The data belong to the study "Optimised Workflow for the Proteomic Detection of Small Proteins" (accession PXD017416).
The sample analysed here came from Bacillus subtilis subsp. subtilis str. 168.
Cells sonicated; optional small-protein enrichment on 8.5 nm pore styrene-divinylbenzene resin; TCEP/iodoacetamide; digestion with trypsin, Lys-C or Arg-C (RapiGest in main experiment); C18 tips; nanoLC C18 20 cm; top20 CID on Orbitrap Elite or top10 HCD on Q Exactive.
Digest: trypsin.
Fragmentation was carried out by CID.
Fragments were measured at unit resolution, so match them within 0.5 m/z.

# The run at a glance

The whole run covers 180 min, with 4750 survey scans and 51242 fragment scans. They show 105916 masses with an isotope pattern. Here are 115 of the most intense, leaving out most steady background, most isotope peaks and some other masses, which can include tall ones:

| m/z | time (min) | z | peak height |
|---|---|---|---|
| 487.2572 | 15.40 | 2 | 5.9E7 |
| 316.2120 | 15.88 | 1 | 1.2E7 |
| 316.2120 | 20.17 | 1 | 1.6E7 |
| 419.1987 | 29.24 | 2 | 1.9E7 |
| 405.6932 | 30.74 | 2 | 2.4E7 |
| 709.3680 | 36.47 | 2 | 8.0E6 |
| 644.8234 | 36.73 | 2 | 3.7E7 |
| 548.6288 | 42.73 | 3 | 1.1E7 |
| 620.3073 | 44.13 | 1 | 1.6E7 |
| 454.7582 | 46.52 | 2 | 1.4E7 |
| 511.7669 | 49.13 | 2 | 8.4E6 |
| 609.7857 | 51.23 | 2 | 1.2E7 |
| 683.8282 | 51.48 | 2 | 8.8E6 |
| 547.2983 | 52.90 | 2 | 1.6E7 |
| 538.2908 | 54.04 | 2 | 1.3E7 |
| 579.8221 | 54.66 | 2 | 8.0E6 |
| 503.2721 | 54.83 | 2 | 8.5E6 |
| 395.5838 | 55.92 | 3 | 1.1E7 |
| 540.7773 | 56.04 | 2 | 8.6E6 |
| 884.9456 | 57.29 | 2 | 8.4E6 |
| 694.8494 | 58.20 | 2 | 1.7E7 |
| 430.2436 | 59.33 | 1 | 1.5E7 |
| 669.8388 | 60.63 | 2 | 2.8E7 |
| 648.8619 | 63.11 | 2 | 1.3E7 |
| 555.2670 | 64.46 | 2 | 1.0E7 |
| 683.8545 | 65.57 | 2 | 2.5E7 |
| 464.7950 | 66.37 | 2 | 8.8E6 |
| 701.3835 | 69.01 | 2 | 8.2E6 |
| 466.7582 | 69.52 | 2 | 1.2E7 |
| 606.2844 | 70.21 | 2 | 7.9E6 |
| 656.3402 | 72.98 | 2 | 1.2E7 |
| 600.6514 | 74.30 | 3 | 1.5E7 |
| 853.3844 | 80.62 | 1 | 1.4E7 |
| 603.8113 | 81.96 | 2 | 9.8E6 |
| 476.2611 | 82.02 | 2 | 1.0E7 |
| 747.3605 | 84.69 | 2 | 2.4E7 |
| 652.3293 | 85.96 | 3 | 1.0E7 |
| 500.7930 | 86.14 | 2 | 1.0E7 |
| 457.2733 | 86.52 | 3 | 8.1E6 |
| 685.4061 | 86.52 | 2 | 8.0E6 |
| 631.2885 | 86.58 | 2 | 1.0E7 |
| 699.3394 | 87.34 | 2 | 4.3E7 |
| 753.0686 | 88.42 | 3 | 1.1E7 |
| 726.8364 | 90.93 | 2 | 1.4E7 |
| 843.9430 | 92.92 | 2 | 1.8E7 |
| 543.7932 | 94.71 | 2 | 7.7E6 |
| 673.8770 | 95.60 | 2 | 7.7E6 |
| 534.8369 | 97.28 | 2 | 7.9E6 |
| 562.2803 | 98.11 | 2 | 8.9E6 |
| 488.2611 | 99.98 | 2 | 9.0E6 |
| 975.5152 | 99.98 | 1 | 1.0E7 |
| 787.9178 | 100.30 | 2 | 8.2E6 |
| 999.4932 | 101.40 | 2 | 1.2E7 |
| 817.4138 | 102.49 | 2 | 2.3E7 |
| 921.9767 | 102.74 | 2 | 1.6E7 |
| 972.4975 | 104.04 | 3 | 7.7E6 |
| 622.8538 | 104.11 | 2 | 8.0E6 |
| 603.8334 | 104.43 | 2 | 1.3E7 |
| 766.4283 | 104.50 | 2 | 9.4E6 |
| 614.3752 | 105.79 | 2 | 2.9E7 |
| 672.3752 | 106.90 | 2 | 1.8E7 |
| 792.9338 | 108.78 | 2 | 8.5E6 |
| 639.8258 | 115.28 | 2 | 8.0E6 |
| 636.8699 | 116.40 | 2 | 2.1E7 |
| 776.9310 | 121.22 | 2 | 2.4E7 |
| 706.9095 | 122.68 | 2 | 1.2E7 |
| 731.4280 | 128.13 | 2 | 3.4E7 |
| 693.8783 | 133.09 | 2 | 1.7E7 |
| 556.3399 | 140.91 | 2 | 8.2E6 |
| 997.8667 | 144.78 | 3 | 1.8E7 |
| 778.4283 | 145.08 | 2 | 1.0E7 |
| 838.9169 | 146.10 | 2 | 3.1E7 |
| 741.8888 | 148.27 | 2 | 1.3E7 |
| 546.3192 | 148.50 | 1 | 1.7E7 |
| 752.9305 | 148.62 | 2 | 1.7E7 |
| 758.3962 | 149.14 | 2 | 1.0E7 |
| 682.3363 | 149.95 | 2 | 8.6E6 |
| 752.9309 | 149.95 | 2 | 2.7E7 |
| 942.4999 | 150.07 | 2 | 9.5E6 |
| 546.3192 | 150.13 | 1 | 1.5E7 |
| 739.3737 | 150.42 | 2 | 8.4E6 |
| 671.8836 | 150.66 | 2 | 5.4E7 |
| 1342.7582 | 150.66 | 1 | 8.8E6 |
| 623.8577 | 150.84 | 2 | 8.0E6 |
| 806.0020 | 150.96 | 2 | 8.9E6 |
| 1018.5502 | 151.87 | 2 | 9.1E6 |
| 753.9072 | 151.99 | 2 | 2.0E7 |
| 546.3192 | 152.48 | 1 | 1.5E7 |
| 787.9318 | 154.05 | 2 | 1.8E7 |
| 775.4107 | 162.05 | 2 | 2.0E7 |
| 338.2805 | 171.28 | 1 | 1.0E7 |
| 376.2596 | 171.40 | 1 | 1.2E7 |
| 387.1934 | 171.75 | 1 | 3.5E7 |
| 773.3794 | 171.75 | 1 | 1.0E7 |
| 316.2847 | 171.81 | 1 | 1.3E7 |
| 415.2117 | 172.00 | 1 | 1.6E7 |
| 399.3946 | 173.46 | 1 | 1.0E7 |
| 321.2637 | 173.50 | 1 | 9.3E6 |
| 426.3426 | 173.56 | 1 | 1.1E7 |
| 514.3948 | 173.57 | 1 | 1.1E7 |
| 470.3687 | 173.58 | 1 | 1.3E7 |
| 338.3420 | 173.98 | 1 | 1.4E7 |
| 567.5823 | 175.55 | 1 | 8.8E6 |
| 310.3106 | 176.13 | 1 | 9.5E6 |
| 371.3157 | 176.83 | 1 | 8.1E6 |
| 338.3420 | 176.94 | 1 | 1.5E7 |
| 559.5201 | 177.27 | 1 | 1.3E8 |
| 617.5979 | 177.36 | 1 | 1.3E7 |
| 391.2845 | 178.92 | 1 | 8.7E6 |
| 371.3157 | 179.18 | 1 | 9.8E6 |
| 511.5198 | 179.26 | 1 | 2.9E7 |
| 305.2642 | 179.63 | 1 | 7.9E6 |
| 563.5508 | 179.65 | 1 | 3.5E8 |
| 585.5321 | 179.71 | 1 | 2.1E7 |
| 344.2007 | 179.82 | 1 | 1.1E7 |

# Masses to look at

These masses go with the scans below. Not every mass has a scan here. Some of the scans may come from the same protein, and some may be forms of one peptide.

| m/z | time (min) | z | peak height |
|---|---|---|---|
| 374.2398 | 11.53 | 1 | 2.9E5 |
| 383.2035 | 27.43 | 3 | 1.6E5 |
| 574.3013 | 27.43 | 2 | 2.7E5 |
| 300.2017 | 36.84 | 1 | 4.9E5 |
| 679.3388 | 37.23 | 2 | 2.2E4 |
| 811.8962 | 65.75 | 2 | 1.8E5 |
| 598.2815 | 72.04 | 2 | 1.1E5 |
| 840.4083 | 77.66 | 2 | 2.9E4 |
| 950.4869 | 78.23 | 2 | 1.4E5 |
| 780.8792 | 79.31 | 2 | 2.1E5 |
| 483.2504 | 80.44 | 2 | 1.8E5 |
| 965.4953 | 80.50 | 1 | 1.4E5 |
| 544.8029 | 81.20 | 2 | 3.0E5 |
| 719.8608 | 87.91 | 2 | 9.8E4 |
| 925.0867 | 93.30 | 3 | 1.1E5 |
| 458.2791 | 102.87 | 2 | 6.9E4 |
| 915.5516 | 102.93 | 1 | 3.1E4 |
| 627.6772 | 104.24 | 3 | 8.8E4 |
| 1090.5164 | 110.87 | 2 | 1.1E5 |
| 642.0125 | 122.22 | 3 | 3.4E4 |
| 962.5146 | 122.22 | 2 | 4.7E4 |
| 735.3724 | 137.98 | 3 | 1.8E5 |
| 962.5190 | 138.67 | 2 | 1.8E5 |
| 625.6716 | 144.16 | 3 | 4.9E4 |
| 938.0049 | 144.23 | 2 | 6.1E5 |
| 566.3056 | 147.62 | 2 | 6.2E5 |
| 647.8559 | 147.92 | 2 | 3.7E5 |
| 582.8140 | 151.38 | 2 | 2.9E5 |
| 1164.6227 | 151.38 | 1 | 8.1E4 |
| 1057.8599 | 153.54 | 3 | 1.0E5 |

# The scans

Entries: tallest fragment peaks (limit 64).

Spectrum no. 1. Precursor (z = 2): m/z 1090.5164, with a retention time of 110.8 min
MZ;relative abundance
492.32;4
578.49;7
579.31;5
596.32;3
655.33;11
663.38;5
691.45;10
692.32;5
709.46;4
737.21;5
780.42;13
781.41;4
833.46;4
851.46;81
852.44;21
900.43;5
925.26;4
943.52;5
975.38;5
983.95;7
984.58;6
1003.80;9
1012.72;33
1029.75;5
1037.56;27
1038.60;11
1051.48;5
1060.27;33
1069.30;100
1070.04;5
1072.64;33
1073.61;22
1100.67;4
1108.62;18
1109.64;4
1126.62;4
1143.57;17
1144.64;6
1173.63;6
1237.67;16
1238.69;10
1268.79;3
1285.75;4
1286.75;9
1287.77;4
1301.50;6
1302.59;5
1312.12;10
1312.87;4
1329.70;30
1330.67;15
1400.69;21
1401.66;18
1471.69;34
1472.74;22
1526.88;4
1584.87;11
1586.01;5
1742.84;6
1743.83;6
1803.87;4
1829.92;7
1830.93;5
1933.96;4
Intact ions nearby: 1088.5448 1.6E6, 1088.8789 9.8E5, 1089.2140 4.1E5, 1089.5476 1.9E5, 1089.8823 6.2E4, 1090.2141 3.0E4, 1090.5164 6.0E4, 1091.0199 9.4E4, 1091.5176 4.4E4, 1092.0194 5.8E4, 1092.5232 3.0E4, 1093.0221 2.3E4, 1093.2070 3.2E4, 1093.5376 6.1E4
Call: (carb)-LGHSGTIAYEAWPVYDETK, probability 85%; or something unlisted, probability 15%
Protein: Leucine--tRNA ligase (leuS, P36430)
Ions assigned:
492.32	y4
596.32	b6
655.33	y5
691.45	b7-H2O
692.32	b7-H2O isotope
709.46	b7
780.42	b8
781.41	b8 isotope
833.46	y7-H2O
851.46	y7
852.44	y7 isotope
943.52	b9
983.95	y17++
1003.80	y18-H2O++
1012.72	y18++
1037.56	y8
1038.60	y8 isotope
1072.64	b10
1073.61	b10 isotope
1108.62	y9
1109.64	y9 isotope
1126.62	b11-NH3
1143.57	b11
1144.64	b11 isotope
1237.67	y10
1238.69	y10 isotope
1329.70	b12
1330.67	b12 isotope
1400.69	y11
1401.66	y11 isotope
1471.69	y12
1472.74	y12 isotope
1584.87	y13
1586.01	y13 isotope
1742.84	y15
1743.83	y15 isotope
1803.87	b16
1829.92	y16
1830.93	y16 isotope

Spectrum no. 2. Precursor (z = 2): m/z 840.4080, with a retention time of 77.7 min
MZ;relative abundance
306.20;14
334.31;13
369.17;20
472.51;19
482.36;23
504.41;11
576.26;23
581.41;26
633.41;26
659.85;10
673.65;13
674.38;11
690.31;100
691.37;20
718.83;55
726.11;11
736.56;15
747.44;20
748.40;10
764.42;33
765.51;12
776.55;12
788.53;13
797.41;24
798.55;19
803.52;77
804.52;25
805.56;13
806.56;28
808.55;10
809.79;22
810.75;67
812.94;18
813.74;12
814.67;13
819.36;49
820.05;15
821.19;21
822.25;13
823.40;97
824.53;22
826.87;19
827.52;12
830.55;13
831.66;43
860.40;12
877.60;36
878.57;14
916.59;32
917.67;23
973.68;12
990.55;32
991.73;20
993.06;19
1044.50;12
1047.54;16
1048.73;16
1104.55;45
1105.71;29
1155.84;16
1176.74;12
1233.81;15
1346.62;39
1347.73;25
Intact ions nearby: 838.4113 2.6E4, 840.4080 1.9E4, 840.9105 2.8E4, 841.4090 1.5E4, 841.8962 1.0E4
Call: (cam)-LYNQGMILGENNEK, probability 55%; or something unlisted, probability 45%
Protein: Leucine--tRNA ligase (leuS, P36430), if the peptide is right
Ions assigned:
306.20	a2
334.31	b2
504.41	y4
576.26	b4
633.41	b5 or y5
690.31	y6
691.37	y6 isotope
736.56	a6
747.44	b6-NH3
748.40	b6-NH3 isotope
764.42	b6
765.51	b6 isotope
803.52	y7
804.52	y7 isotope
831.66	precursor-H2O++
860.40	b7-NH3
877.60	b7
878.57	b7 isotope
916.59	y8
917.67	y8 isotope
990.55	b8
991.73	b8 isotope
1047.54	y9 or b9
1104.55	y10
1105.71	y10 isotope
1176.74	b10
1346.62	y12
1347.73	y12 isotope

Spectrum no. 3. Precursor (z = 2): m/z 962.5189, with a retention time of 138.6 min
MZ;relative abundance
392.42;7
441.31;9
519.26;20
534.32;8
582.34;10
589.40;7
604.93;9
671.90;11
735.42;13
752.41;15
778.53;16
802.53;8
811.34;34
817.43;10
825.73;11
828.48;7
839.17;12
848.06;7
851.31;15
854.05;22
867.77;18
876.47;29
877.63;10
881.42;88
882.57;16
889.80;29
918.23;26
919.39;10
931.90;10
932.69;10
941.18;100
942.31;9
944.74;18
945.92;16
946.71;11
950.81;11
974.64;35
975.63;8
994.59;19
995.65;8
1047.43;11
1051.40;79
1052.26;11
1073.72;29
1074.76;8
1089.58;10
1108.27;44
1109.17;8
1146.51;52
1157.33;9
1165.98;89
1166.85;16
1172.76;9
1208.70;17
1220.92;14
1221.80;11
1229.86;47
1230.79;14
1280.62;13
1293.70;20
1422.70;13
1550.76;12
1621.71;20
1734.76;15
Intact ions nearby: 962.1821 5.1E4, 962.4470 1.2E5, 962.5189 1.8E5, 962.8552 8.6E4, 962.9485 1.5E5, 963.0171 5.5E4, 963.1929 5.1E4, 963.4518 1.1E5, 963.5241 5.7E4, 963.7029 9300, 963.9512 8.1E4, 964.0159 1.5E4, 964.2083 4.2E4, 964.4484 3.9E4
Call: (carb)-FLYDIGVVPTKEPFQK, probability 85%; or something unlisted, probability 15%
Protein: Leucine--tRNA ligase (leuS, P36430)
Ions assigned:
519.26	y4
582.34	b4
671.90	y12++
752.41	b6
811.34	y14++
825.73	b14++
851.31	b7
867.77	y15++
950.81	b8
974.64	y8
975.63	y8 isotope
1073.72	y9
1074.76	y9 isotope
1172.76	y10
1229.86	y11
1230.79	y11 isotope

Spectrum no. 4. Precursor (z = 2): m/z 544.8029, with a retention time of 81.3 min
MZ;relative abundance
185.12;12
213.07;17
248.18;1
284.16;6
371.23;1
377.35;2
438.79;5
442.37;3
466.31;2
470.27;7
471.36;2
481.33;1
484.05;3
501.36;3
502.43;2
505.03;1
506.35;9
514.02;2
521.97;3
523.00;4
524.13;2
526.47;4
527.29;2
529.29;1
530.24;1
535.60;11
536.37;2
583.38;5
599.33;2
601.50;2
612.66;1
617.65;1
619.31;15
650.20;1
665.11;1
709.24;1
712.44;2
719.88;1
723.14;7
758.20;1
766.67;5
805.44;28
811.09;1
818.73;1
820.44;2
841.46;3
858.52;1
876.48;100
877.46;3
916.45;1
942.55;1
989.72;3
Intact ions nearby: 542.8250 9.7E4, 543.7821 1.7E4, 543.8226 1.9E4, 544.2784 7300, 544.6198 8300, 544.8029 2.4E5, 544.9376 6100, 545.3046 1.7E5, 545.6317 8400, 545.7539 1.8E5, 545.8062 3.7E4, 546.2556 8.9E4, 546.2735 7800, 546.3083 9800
Call: VIAWLEETK, probability 99%
Protein: Leucine--tRNA ligase (leuS, P36430)
Ions assigned:
185.12	a2
213.07	b2
248.18	y2
284.16	b3
438.79	y7++
442.37	a4
470.27	b4
471.36	b4 isotope
506.35	y4
535.60	precursor-H2O++
583.38	b5
619.31	y5
712.44	b6
805.44	y6
841.46	b7
876.48	y7
877.46	y7 isotope
942.55	b8

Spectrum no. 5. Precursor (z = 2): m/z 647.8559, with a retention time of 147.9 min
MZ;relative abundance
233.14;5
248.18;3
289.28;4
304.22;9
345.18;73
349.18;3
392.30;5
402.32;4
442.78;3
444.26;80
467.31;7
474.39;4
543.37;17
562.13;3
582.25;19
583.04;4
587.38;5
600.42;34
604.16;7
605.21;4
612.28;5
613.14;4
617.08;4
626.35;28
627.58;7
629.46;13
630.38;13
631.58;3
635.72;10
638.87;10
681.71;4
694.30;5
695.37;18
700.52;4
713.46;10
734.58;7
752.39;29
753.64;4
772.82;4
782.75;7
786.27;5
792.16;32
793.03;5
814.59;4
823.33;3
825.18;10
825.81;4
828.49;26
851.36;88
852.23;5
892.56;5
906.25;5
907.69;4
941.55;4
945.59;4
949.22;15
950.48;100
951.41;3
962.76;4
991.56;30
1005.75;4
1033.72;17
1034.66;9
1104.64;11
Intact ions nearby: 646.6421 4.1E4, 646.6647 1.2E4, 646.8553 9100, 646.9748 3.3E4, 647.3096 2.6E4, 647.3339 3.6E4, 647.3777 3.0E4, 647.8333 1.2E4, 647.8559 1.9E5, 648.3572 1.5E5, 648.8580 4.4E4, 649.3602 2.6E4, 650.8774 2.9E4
Against scan 3, the neutral mass is about 629.33 Da lighter. The peaks in common include scan 3's b4, b6, b7 and b8. Moved by the same mass: scan 3's y8 to 345.18 (y3 here), y9 to 444.26 (y4 here), y10 to 543.37 (y5 here), y11 to 600.42 (y6 here).
Call: (carb)-FLYDIGVVPTK, probability 90%
Protein: Leucine--tRNA ligase (leuS, P36430)
Ions assigned:
248.18	y2
304.22	b2
345.18	y3
444.26	y4
467.31	b3
543.37	y5
582.25	b4
600.42	y6
638.87	precursor-H2O++
695.37	b5
713.46	y7
752.39	b6
828.49	y8
851.36	b7
852.23	b7 isotope
950.48	b8
951.41	b8 isotope
991.56	y9
1104.64	y10

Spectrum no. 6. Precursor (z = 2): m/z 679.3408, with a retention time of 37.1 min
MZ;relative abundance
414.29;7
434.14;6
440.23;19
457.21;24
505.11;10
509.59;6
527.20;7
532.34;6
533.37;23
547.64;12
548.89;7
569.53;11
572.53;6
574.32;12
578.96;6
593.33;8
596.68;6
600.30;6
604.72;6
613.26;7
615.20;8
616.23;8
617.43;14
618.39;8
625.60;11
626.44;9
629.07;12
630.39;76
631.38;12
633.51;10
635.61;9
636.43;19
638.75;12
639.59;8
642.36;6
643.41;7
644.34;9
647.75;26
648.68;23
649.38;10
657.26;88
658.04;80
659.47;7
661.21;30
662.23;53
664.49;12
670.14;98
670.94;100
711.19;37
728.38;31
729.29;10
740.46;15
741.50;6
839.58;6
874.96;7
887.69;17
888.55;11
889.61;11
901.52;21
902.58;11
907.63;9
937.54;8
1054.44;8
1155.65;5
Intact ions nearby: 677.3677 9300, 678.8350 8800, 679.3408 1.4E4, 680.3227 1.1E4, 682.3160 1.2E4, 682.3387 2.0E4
Call: unidentified

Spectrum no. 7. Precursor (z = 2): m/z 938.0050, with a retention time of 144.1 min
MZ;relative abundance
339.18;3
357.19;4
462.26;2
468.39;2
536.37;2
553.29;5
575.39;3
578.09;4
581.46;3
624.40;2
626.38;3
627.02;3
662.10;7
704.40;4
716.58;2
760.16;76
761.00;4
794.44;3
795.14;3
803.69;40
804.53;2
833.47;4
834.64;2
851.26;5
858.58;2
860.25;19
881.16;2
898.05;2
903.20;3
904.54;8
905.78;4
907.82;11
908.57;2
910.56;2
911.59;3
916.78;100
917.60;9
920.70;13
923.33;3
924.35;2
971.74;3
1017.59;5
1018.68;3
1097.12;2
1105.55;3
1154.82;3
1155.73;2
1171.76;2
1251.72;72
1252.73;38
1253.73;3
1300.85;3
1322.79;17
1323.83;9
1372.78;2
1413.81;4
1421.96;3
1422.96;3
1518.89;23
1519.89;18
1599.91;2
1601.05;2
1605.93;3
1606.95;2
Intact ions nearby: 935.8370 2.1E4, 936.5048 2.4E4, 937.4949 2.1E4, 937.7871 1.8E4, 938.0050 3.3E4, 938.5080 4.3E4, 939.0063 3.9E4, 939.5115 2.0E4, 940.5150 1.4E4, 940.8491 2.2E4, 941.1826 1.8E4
Call: (carb)-LLSPVAPHLAEELWEK, probability 85%; or something unlisted, probability 15%
Protein: Leucine--tRNA ligase (leuS, P36430)
Ions assigned:
339.18	b3-H2O
357.19	b3
462.26	y3
536.37	b5-NH3
553.29	b5
575.39	y4
624.40	b6
626.38	y10++
704.40	y5
760.16	y13++
803.69	y14++
833.47	y6
834.64	y6 isotope
858.58	b8
860.25	y15++
904.54	y7
971.74	b9
1017.59	y8
1018.68	y8 isotope
1171.76	b11
1251.72	y10
1252.73	y10 isotope
1300.85	b12
1322.79	y11
1323.83	y11 isotope
1413.81	b13
1518.89	y13
1519.89	y13 isotope
1599.91	b14
1601.05	b14 isotope
1605.93	y14
1606.95	y14 isotope

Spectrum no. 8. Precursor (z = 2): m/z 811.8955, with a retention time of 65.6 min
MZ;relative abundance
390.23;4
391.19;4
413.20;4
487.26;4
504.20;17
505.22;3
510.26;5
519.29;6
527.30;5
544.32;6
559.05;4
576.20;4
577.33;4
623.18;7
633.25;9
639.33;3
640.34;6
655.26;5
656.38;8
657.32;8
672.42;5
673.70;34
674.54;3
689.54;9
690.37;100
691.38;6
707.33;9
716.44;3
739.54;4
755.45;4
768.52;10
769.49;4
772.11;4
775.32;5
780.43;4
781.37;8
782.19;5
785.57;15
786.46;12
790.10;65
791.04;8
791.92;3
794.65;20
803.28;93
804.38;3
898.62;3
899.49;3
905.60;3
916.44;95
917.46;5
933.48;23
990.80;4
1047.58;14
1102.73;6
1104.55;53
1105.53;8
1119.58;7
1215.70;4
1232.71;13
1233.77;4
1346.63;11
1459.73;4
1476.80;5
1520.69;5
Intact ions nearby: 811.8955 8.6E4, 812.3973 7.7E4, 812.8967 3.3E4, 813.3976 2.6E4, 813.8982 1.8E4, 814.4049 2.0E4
Call: LYNQGMILGENNEK, probability 99%
Protein: Leucine--tRNA ligase (leuS, P36430)
Ions assigned:
390.23	y3
391.19	b3
487.26	y4-NH3
504.20	y4
505.22	y4 isotope
519.29	b4
576.20	b5
633.25	y5
673.70	y12++
690.37	y6
691.38	y6 isotope
707.33	b6
755.45	y13++
916.44	y8
917.46	y8 isotope
933.48	b8
1047.58	y9
1104.55	y10
1105.53	y10 isotope
1119.58	b10
1232.71	y11
1233.77	y11 isotope
1346.63	y12
1459.73	b13-NH3
1476.80	b13

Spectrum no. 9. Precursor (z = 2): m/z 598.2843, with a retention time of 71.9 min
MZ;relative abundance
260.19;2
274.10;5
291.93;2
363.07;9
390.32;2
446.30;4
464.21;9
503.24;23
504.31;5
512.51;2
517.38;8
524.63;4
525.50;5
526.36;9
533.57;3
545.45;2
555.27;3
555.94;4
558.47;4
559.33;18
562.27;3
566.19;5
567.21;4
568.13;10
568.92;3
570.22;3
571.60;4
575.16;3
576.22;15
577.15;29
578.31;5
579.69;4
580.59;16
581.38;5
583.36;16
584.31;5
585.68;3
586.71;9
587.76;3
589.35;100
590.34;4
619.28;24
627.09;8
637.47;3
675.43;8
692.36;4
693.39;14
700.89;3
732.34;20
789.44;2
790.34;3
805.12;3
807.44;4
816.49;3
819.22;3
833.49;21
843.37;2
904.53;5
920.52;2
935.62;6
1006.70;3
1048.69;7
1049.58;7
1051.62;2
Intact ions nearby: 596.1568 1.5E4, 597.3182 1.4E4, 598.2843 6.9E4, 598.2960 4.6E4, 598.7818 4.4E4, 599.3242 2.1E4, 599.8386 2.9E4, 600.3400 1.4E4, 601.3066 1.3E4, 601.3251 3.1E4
Call: (carb)-TFATLDNNEK, probability 90%
Protein: Leucine--tRNA ligase (leuS, P36430)
Ions assigned:
274.10	b2-H2O
363.07	b3
390.32	y3
446.30	b4-H2O
464.21	b4
526.36	y9++
559.33	b5-H2O
577.15	b5
578.31	b5 isotope
589.35	precursor-H2O++
619.28	y5
692.36	b6
732.34	y6
789.44	b7-NH3
833.49	y7
904.53	y8
920.52	b8
1049.58	b9
1051.62	y9

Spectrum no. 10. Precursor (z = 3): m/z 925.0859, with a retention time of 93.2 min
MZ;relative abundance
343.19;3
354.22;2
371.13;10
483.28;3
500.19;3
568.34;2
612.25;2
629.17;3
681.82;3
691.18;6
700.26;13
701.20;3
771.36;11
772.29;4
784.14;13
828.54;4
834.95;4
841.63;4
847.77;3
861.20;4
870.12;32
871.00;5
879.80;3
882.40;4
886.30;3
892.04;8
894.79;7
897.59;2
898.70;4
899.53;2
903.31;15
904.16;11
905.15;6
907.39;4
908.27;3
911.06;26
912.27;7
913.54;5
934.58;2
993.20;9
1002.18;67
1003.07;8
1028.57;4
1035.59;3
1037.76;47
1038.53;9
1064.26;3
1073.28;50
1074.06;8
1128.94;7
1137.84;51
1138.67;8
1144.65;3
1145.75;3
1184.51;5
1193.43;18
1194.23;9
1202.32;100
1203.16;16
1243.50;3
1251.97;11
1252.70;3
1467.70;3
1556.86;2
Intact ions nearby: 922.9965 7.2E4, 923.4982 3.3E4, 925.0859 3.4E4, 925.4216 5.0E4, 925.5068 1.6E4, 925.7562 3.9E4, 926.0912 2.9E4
Call: (carb)-GGNVEEAAYTGDGEHVNSDFLNGLHK, probability 85%; or something unlisted, probability 15%
Protein: Leucine--tRNA ligase (leuS, P36430)
Ions assigned:
343.19	a4
371.13	b4
500.19	b5
568.34	y5
612.25	b6-NH3
629.17	b6
700.26	b7
701.20	b7 isotope
771.36	b8
772.29	b8 isotope
784.14	y14++
828.54	y7
841.63	y15++
870.12	y16++
993.20	y18-H2O++
1002.18	y18++
1035.59	b10
1037.76	y19++
1073.28	y20++
1137.84	y21++
1144.65	y10
1145.75	y10 isotope
1193.43	y22-H2O++ or y22-NH3++
1202.32	y22++
1243.50	y11
1251.97	y23++

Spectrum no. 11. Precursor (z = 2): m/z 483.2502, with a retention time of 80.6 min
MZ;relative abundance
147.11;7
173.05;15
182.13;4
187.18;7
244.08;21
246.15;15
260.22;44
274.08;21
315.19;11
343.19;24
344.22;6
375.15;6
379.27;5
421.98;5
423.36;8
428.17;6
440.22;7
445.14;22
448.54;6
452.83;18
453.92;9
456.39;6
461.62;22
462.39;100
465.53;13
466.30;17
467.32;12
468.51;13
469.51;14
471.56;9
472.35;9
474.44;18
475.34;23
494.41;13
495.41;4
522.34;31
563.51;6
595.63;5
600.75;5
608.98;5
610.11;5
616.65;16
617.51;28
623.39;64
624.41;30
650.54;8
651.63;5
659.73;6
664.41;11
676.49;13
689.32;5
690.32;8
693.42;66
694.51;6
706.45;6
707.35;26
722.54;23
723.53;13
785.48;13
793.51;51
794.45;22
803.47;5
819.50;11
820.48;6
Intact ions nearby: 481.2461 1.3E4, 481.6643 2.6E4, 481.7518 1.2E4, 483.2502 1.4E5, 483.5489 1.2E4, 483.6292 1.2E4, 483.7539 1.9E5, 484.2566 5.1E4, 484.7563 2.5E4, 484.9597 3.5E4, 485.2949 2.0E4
Call: (carb)-EAVEAYIK, probability 90%
Protein: Leucine--tRNA ligase (leuS, P36430)
Ions assigned:
147.11	y1
173.05	b1
244.08	b2
260.22	y2
315.19	a3
343.19	b3
423.36	y3
474.44	precursor-H2O++
494.41	y4
495.41	y4 isotope
623.39	y5
624.41	y5 isotope
689.32	b6-NH3
706.45	b6
722.54	y6
723.53	y6 isotope
793.51	y7
794.45	y7 isotope
819.50	b7
820.48	b7 isotope

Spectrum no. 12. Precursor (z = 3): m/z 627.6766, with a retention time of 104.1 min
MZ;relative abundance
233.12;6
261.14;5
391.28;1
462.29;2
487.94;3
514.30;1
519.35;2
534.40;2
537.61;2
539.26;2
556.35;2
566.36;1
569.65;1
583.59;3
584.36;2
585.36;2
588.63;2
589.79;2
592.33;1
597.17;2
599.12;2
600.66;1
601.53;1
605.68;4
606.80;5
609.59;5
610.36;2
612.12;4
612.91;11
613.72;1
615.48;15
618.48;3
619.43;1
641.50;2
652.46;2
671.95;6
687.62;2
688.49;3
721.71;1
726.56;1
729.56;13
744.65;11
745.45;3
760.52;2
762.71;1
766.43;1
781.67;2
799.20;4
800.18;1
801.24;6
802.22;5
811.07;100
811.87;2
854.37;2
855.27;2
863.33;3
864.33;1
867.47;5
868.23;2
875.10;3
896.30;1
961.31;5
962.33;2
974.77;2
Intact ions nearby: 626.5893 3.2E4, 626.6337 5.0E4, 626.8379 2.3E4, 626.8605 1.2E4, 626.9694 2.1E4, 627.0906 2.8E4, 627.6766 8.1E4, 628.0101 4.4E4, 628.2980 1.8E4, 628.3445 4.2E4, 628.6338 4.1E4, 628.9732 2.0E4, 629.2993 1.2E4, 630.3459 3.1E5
Relative to scan 3, this peptide measures about 43.02 Da lighter. The peaks in common include that scan's y4, y12++, y14++ and y15++.
Call: FLYDIGVVPTKEPFQK, probability 99%
Protein: Leucine--tRNA ligase (leuS, P36430)
Ions assigned:
233.12	a2
261.14	b2
487.94	y8++
519.35	y4
615.48	y11++
671.95	y12++
729.56	y13++
811.07	y14++
867.47	y15++

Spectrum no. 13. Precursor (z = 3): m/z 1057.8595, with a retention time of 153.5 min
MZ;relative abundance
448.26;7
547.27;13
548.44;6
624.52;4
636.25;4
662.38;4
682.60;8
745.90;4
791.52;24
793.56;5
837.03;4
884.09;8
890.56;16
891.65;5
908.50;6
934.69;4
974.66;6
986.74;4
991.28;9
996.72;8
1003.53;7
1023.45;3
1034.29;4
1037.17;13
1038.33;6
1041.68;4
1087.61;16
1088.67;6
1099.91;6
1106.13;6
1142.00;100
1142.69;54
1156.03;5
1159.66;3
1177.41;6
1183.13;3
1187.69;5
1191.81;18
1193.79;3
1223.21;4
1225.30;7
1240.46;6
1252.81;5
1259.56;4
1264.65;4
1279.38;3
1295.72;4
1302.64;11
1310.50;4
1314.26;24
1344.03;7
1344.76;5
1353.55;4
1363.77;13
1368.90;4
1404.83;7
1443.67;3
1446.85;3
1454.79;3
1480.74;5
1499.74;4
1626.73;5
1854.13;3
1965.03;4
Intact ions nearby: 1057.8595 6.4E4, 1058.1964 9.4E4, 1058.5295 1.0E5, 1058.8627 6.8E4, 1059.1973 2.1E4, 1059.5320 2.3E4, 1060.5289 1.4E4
Call: (carb)-GLAYVDEVPVNWC(cam)PALGTVLANEEVIDGK, probability 40%; or something unlisted, probability 60%
Protein: Leucine--tRNA ligase (leuS, P36430), if the peptide is right
Ions assigned:
448.26	b4
547.27	b5
548.44	b5 isotope
662.38	b6
791.52	b7
890.56	b8
891.65	b8 isotope
974.66	y9
986.74	y18++
1087.61	y10
1088.67	y10 isotope
1142.00	y21++
1344.76	y13
1626.73	b14-NH3

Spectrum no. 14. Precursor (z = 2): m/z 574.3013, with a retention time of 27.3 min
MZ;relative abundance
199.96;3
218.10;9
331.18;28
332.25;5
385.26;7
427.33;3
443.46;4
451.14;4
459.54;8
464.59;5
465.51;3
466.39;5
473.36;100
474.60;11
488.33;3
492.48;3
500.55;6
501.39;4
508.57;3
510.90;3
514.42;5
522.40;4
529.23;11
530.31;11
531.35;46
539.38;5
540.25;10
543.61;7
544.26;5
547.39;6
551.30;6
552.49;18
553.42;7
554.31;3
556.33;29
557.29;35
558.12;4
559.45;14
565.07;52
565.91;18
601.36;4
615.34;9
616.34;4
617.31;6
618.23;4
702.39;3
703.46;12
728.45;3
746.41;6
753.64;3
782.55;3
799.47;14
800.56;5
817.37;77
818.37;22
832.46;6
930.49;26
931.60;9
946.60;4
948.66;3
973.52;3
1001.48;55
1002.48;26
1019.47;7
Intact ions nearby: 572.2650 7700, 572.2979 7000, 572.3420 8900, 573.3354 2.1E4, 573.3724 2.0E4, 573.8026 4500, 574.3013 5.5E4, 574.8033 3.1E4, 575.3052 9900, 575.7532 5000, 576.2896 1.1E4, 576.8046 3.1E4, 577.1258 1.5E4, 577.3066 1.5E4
Call: SDLERTDLAK, probability 99%
Protein: Leucine--tRNA ligase (leuS, P36430)
Ions assigned:
218.10	y2
331.18	y3
473.36	y8++
529.23	y5-H2O
547.39	y5
565.07	precursor-H2O++
601.36	b5
702.39	b6
703.46	y6
799.47	b7-H2O
800.56	b7-H2O isotope
817.37	b7
818.37	b7 isotope
832.46	y7
930.49	b8
931.60	b8 isotope
973.52	a9
1001.48	b9
1002.48	b9 isotope

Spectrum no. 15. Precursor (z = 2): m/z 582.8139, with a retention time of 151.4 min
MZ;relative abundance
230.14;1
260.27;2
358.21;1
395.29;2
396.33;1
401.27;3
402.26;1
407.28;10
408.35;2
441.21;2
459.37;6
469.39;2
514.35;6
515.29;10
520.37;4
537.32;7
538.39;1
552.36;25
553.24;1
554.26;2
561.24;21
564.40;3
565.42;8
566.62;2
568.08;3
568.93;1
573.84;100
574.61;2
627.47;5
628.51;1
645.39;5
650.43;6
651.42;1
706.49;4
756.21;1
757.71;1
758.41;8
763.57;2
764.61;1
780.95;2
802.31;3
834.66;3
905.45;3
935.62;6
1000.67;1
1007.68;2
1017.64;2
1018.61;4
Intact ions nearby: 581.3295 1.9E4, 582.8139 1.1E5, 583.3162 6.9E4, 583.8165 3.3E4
Call: (carb)-WTQWIFLK, probability 90%
Protein: Leucine--tRNA ligase (leuS, P36430)
Ions assigned:
260.27	y2
407.28	y3
408.35	y3 isotope
441.21	b3-H2O
520.37	y4
573.84	precursor-H2O++
627.47	b4-H2O
628.51	b4-H2O isotope
645.39	b4
706.49	y5
758.41	b5
834.66	y6
905.45	b6
935.62	y7
1018.61	b7

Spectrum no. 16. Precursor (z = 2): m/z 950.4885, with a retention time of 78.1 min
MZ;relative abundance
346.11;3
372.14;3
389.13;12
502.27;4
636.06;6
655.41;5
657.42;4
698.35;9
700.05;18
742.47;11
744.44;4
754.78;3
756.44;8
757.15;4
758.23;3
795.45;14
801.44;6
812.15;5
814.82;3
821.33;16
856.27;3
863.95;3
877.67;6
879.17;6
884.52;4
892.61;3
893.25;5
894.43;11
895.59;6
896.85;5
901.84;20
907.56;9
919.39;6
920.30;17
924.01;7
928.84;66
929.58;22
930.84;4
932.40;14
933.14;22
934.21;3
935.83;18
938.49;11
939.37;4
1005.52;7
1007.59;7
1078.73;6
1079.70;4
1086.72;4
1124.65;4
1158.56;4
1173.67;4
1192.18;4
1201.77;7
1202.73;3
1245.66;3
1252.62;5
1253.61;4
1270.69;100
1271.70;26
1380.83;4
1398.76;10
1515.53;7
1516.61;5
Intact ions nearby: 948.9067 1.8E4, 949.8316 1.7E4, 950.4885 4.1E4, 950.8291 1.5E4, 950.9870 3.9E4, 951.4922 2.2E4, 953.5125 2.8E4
Call: (carb)-TDEIKPSGTGESPLANIK, probability 85%; or something unlisted, probability 15%
Protein: Leucine--tRNA ligase (leuS, P36430)
Ions assigned:
372.14	b3-NH3
389.13	b3
502.27	b4
655.41	y6
700.05	y14++
742.47	y7
756.44	y15++
821.33	y16++ or b16++
1086.72	y11
1158.56	b11
1173.67	y12
1245.66	b12
1252.62	y13-H2O
1270.69	y13
1271.70	y13 isotope
1380.83	y14-H2O
1398.76	y14

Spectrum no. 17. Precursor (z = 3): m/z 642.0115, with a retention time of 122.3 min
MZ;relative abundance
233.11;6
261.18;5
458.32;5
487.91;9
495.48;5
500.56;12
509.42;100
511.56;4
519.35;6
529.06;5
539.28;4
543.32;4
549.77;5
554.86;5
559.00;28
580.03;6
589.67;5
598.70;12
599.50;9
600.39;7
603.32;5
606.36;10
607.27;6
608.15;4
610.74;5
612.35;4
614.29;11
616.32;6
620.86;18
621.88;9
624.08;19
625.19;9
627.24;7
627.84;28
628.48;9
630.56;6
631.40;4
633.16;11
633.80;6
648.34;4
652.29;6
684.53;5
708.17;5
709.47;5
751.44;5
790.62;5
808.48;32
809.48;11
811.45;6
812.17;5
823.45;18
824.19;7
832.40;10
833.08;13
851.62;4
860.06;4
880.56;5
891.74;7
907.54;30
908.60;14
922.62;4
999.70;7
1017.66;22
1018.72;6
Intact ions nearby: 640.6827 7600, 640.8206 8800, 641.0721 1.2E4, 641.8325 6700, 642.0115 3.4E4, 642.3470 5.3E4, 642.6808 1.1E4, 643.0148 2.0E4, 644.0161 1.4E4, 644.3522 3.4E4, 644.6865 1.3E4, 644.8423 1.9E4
Against scan 12, this peptide measures about 43.00 Da heavier. Shared peaks include scan 12's b2 and y4. Moved by the same mass, divided by the ion's charge: scan 12's y8++ to 509.42, y14++ to 832.40.
Call: FLYDIGVVPTK(carb)EPFQK, probability 85%; or something unlisted, probability 15%
Protein: Leucine--tRNA ligase (leuS, P36430)
Ions assigned:
261.18	b2
509.42	y8++
519.35	y4
539.28	b4
559.00	y9++
627.84	y11-H2O++
648.34	y5
652.29	b5
709.47	b6
808.48	b7
809.48	b7 isotope
823.45	y14-H2O++
832.40	y14++
907.54	b8
908.60	b8 isotope
1017.66	y8
1018.72	y8 isotope

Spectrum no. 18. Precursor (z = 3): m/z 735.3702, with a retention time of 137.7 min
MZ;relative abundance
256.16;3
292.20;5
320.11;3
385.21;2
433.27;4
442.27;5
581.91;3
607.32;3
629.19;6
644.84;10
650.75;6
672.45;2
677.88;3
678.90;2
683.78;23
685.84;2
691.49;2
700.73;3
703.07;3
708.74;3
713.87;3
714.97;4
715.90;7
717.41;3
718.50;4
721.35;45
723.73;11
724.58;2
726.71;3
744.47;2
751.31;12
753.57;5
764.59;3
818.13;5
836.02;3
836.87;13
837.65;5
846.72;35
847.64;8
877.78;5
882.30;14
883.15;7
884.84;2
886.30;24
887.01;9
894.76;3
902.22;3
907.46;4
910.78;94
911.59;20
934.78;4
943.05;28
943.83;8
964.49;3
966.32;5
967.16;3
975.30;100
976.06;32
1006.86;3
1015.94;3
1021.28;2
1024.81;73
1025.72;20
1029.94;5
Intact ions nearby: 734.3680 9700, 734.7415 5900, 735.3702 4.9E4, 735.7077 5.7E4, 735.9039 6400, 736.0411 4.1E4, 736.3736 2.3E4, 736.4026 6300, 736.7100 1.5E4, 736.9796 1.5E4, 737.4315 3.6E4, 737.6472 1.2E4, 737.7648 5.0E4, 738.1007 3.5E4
Call: (carb)-IVEGAGETLERVYHETVMK, probability 85%; or something unlisted, probability 15%
Protein: Leucine--tRNA ligase (leuS, P36430)
Ions assigned:
256.16	b2
385.21	b3
442.27	b4
581.91	y9++
607.32	y5
683.78	y18+++
703.07	y11++
753.57	y12++
818.13	y13++
846.72	y14++
882.30	y15++
907.46	y7
910.78	y16++
975.30	y17++
1024.81	y18++

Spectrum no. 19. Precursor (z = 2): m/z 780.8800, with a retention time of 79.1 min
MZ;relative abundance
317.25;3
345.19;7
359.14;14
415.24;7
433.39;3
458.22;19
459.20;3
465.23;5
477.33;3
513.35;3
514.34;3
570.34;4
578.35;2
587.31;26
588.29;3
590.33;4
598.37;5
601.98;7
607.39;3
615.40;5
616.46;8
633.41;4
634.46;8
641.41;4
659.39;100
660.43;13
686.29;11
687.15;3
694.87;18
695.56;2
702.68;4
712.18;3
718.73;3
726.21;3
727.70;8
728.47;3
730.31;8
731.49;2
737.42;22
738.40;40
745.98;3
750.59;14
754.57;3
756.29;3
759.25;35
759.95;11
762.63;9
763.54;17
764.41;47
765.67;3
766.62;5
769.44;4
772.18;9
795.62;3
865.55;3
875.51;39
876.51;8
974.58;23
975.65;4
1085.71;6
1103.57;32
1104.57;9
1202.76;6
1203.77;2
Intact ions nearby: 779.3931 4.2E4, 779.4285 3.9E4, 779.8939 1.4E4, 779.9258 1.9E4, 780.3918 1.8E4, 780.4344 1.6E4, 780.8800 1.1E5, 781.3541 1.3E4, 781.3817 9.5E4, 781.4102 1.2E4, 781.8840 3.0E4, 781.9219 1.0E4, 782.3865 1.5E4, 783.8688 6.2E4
Call: (carb)-EWVEVTDPETGKK, probability 90%
Protein: Leucine--tRNA ligase (leuS, P36430)
Ions assigned:
359.14	b2
415.24	y4-H2O
433.39	y4
458.22	b3
459.20	b3 isotope
587.31	b4
588.29	b4 isotope
601.98	y11++
641.41	y6-H2O
659.39	y6
660.43	y6 isotope
686.29	b5
687.15	b5 isotope
694.87	y12++
769.44	b6-H2O
772.18	precursor-H2O++
875.51	y8
876.51	y8 isotope
974.58	y9
975.65	y9 isotope
1103.57	y10
1104.57	y10 isotope
1202.76	y11
1203.77	y11 isotope

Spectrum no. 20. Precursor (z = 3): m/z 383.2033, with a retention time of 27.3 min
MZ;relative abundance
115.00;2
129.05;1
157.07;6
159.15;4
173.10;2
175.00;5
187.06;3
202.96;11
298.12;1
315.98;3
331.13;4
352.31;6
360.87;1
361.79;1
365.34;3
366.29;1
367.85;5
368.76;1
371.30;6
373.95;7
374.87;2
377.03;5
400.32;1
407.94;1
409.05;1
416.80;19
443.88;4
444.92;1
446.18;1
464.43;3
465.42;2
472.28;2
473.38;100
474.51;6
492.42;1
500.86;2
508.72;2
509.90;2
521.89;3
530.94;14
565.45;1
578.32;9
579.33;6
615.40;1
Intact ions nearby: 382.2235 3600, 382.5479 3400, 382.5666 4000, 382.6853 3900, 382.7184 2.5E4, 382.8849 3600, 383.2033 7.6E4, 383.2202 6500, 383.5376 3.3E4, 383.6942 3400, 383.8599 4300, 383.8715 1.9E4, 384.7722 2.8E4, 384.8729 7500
Call: SDLERTDLAK, probability 99%
Protein: Leucine--tRNA ligase (leuS, P36430)
Ions assigned:
175.00	a2
202.96	b2
331.13	y3
416.80	y7++
473.38	y8++
530.94	y9++

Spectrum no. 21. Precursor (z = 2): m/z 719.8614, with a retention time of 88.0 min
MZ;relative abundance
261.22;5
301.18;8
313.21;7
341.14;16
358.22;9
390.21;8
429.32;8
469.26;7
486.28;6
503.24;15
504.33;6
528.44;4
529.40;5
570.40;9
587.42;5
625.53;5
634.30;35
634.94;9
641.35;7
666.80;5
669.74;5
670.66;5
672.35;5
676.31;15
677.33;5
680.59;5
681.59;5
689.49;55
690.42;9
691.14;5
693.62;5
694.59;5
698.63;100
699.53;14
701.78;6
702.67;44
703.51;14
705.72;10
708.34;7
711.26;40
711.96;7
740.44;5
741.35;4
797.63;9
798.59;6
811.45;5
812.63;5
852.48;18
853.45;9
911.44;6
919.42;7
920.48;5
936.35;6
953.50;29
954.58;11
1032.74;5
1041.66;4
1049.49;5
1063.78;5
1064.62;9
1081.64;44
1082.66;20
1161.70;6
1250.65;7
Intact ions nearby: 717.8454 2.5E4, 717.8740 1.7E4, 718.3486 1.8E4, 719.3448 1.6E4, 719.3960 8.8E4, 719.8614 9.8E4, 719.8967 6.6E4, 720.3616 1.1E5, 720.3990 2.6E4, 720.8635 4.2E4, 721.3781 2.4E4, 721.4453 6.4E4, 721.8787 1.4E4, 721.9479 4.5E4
Call: (carb)-KWQTYWLENK, probability 75%; or K(carb)WQTYWLENK, probability 15%
The peaks do not settle the modification site.
Protein: Leucine--tRNA ligase (leuS, P36430)
Ions assigned (top candidate):
261.22	y2
341.14	b2-NH3
358.22	b2
390.21	y3
469.26	b3-NH3
503.24	y4
504.33	y4 isotope
570.40	b4-NH3
587.42	b4
634.30	y9++
672.35	y5-NH3
689.49	y5
690.42	y5 isotope
711.26	precursor-H2O++
852.48	y6
853.45	y6 isotope
919.42	b6-NH3
920.48	b6-NH3 isotope
953.50	y7
954.58	y7 isotope
1049.49	b7
1064.62	y8-NH3
1081.64	y8
1082.66	y8 isotope
1161.70	b8-NH3
1250.65	y9-NH3

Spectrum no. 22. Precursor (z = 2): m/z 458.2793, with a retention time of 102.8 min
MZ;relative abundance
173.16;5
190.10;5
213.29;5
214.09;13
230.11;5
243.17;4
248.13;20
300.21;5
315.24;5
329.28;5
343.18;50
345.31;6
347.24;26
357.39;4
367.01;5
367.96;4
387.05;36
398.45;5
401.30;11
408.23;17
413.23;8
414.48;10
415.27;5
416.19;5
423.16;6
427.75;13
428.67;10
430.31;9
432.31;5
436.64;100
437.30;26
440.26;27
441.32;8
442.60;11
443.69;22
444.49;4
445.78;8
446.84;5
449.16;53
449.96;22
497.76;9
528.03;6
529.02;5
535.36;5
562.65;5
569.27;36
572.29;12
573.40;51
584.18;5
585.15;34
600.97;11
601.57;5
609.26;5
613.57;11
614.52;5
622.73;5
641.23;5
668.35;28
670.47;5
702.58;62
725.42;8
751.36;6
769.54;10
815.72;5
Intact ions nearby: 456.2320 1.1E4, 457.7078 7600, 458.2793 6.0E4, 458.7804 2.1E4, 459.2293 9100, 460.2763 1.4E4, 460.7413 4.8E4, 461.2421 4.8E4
Call: (carb)-GLEIIVTK, probability 90%
Protein: Adapter protein MecA 1 (mecA, P37958)
Ions assigned:
214.09	b2
230.11	y2-H2O
248.13	y2
315.24	a3
329.28	y3-H2O
343.18	b3
347.24	y3
408.23	y7++
449.16	precursor-H2O++
569.27	b5
573.40	y5
668.35	b6
702.58	y6
751.36	b7-H2O
769.54	b7

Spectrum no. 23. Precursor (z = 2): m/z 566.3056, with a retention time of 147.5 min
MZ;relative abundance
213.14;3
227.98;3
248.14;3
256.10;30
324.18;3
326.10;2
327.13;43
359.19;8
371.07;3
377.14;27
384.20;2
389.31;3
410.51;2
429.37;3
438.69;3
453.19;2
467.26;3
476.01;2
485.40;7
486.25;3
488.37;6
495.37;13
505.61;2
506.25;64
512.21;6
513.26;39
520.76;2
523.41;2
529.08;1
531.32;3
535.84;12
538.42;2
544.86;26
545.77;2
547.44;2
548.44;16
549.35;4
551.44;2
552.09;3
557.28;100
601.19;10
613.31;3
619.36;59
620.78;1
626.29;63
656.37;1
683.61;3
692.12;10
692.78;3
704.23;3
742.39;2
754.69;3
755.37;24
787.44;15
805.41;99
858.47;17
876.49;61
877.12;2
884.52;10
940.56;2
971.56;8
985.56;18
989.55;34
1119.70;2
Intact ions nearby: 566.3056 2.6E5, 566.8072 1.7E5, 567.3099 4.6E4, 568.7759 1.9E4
Compared with scan 4, this peptide measures about 43.01 Da heavier. Shared peaks include that scan's y2, y4, y5, y6, y7 and y7++. Shifted by that mass: that scan's b2 to 256.10, b3 to 327.13, b4 to 513.26, b5 to 626.29, b6 to 755.37.
Call: (carb)-VIAWLEETK, probability 90%
Protein: Leucine--tRNA ligase (leuS, P36430)
Ions assigned:
248.14	y2
256.10	b2
327.13	b3
359.19	y3-H2O
377.14	y3
438.69	y7++
488.37	y4-H2O
495.37	y8++ or b4-H2O
506.25	y4
513.26	b4
557.28	precursor-H2O++
619.36	y5
626.29	b5
755.37	b6
787.44	y6-H2O
805.41	y6
858.47	y7-H2O
876.49	y7
884.52	b7
971.56	y8-H2O
985.56	b8
989.55	y8

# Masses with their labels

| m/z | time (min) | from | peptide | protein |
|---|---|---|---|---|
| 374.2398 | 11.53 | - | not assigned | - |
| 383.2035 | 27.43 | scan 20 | SDLERTDLAK | leuS |
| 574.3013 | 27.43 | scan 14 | SDLERTDLAK | leuS |
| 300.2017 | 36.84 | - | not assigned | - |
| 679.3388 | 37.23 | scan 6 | not assigned | - |
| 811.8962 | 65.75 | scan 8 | LYNQGMILGENNEK | leuS |
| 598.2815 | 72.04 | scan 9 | (carb)-TFATLDNNEK | leuS |
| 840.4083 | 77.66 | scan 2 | (cam)-LYNQGMILGENNEK (uncertain) | leuS, if the peptide is right |
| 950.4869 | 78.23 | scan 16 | (carb)-TDEIKPSGTGESPLANIK | leuS |
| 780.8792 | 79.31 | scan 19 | (carb)-EWVEVTDPETGKK | leuS |
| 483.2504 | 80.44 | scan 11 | (carb)-EAVEAYIK | leuS |
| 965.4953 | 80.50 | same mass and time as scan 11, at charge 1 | (carb)-EAVEAYIK | leuS |
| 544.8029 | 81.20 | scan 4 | VIAWLEETK | leuS |
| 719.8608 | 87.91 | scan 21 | (carb)-KWQTYWLENK (site uncertain) | leuS |
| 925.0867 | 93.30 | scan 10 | (carb)-GGNVEEAAYTGDGEHVNSDFLNGLHK | leuS |
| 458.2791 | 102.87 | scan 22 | (carb)-GLEIIVTK | mecA |
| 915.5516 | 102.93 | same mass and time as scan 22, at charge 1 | (carb)-GLEIIVTK | mecA |
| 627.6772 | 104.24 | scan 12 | FLYDIGVVPTKEPFQK | leuS |
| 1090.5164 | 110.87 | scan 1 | (carb)-LGHSGTIAYEAWPVYDETK | leuS |
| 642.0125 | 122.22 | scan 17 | FLYDIGVVPTK(carb)EPFQK | leuS |
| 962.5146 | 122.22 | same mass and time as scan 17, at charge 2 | FLYDIGVVPTK(carb)EPFQK | leuS |
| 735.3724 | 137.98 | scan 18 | (carb)-IVEGAGETLERVYHETVMK | leuS |
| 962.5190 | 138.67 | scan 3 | (carb)-FLYDIGVVPTKEPFQK | leuS |
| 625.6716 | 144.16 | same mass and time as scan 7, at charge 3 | (carb)-LLSPVAPHLAEELWEK | leuS |
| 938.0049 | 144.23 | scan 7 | (carb)-LLSPVAPHLAEELWEK | leuS |
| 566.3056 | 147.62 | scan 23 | (carb)-VIAWLEETK | leuS |
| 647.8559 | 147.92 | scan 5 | (carb)-FLYDIGVVPTK | leuS |
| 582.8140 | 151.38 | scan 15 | (carb)-WTQWIFLK | leuS |
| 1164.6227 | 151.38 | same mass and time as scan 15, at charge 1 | (carb)-WTQWIFLK | leuS |
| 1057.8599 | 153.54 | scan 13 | (carb)-GLAYVDEVPVNWC(cam)PALGTVLANEEVIDGK (only a guess) | leuS, if the peptide is right |

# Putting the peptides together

- Scans 1, 3, 4, 5, 7, 8, 9, 10, 11, 12, 14, 15, 16, 17, 18, 19, 20, 21 and 23: 15 peptides of Leucine--tRNA ligase (leuS, P36430). These scans cover residues 11-30, 134-141, 276-283, 289-298, 362-387, 394-402, 452-482, 547-576, 645-663 and 704-738 of its 804 residues. Scans 2 and 13 may belong here too.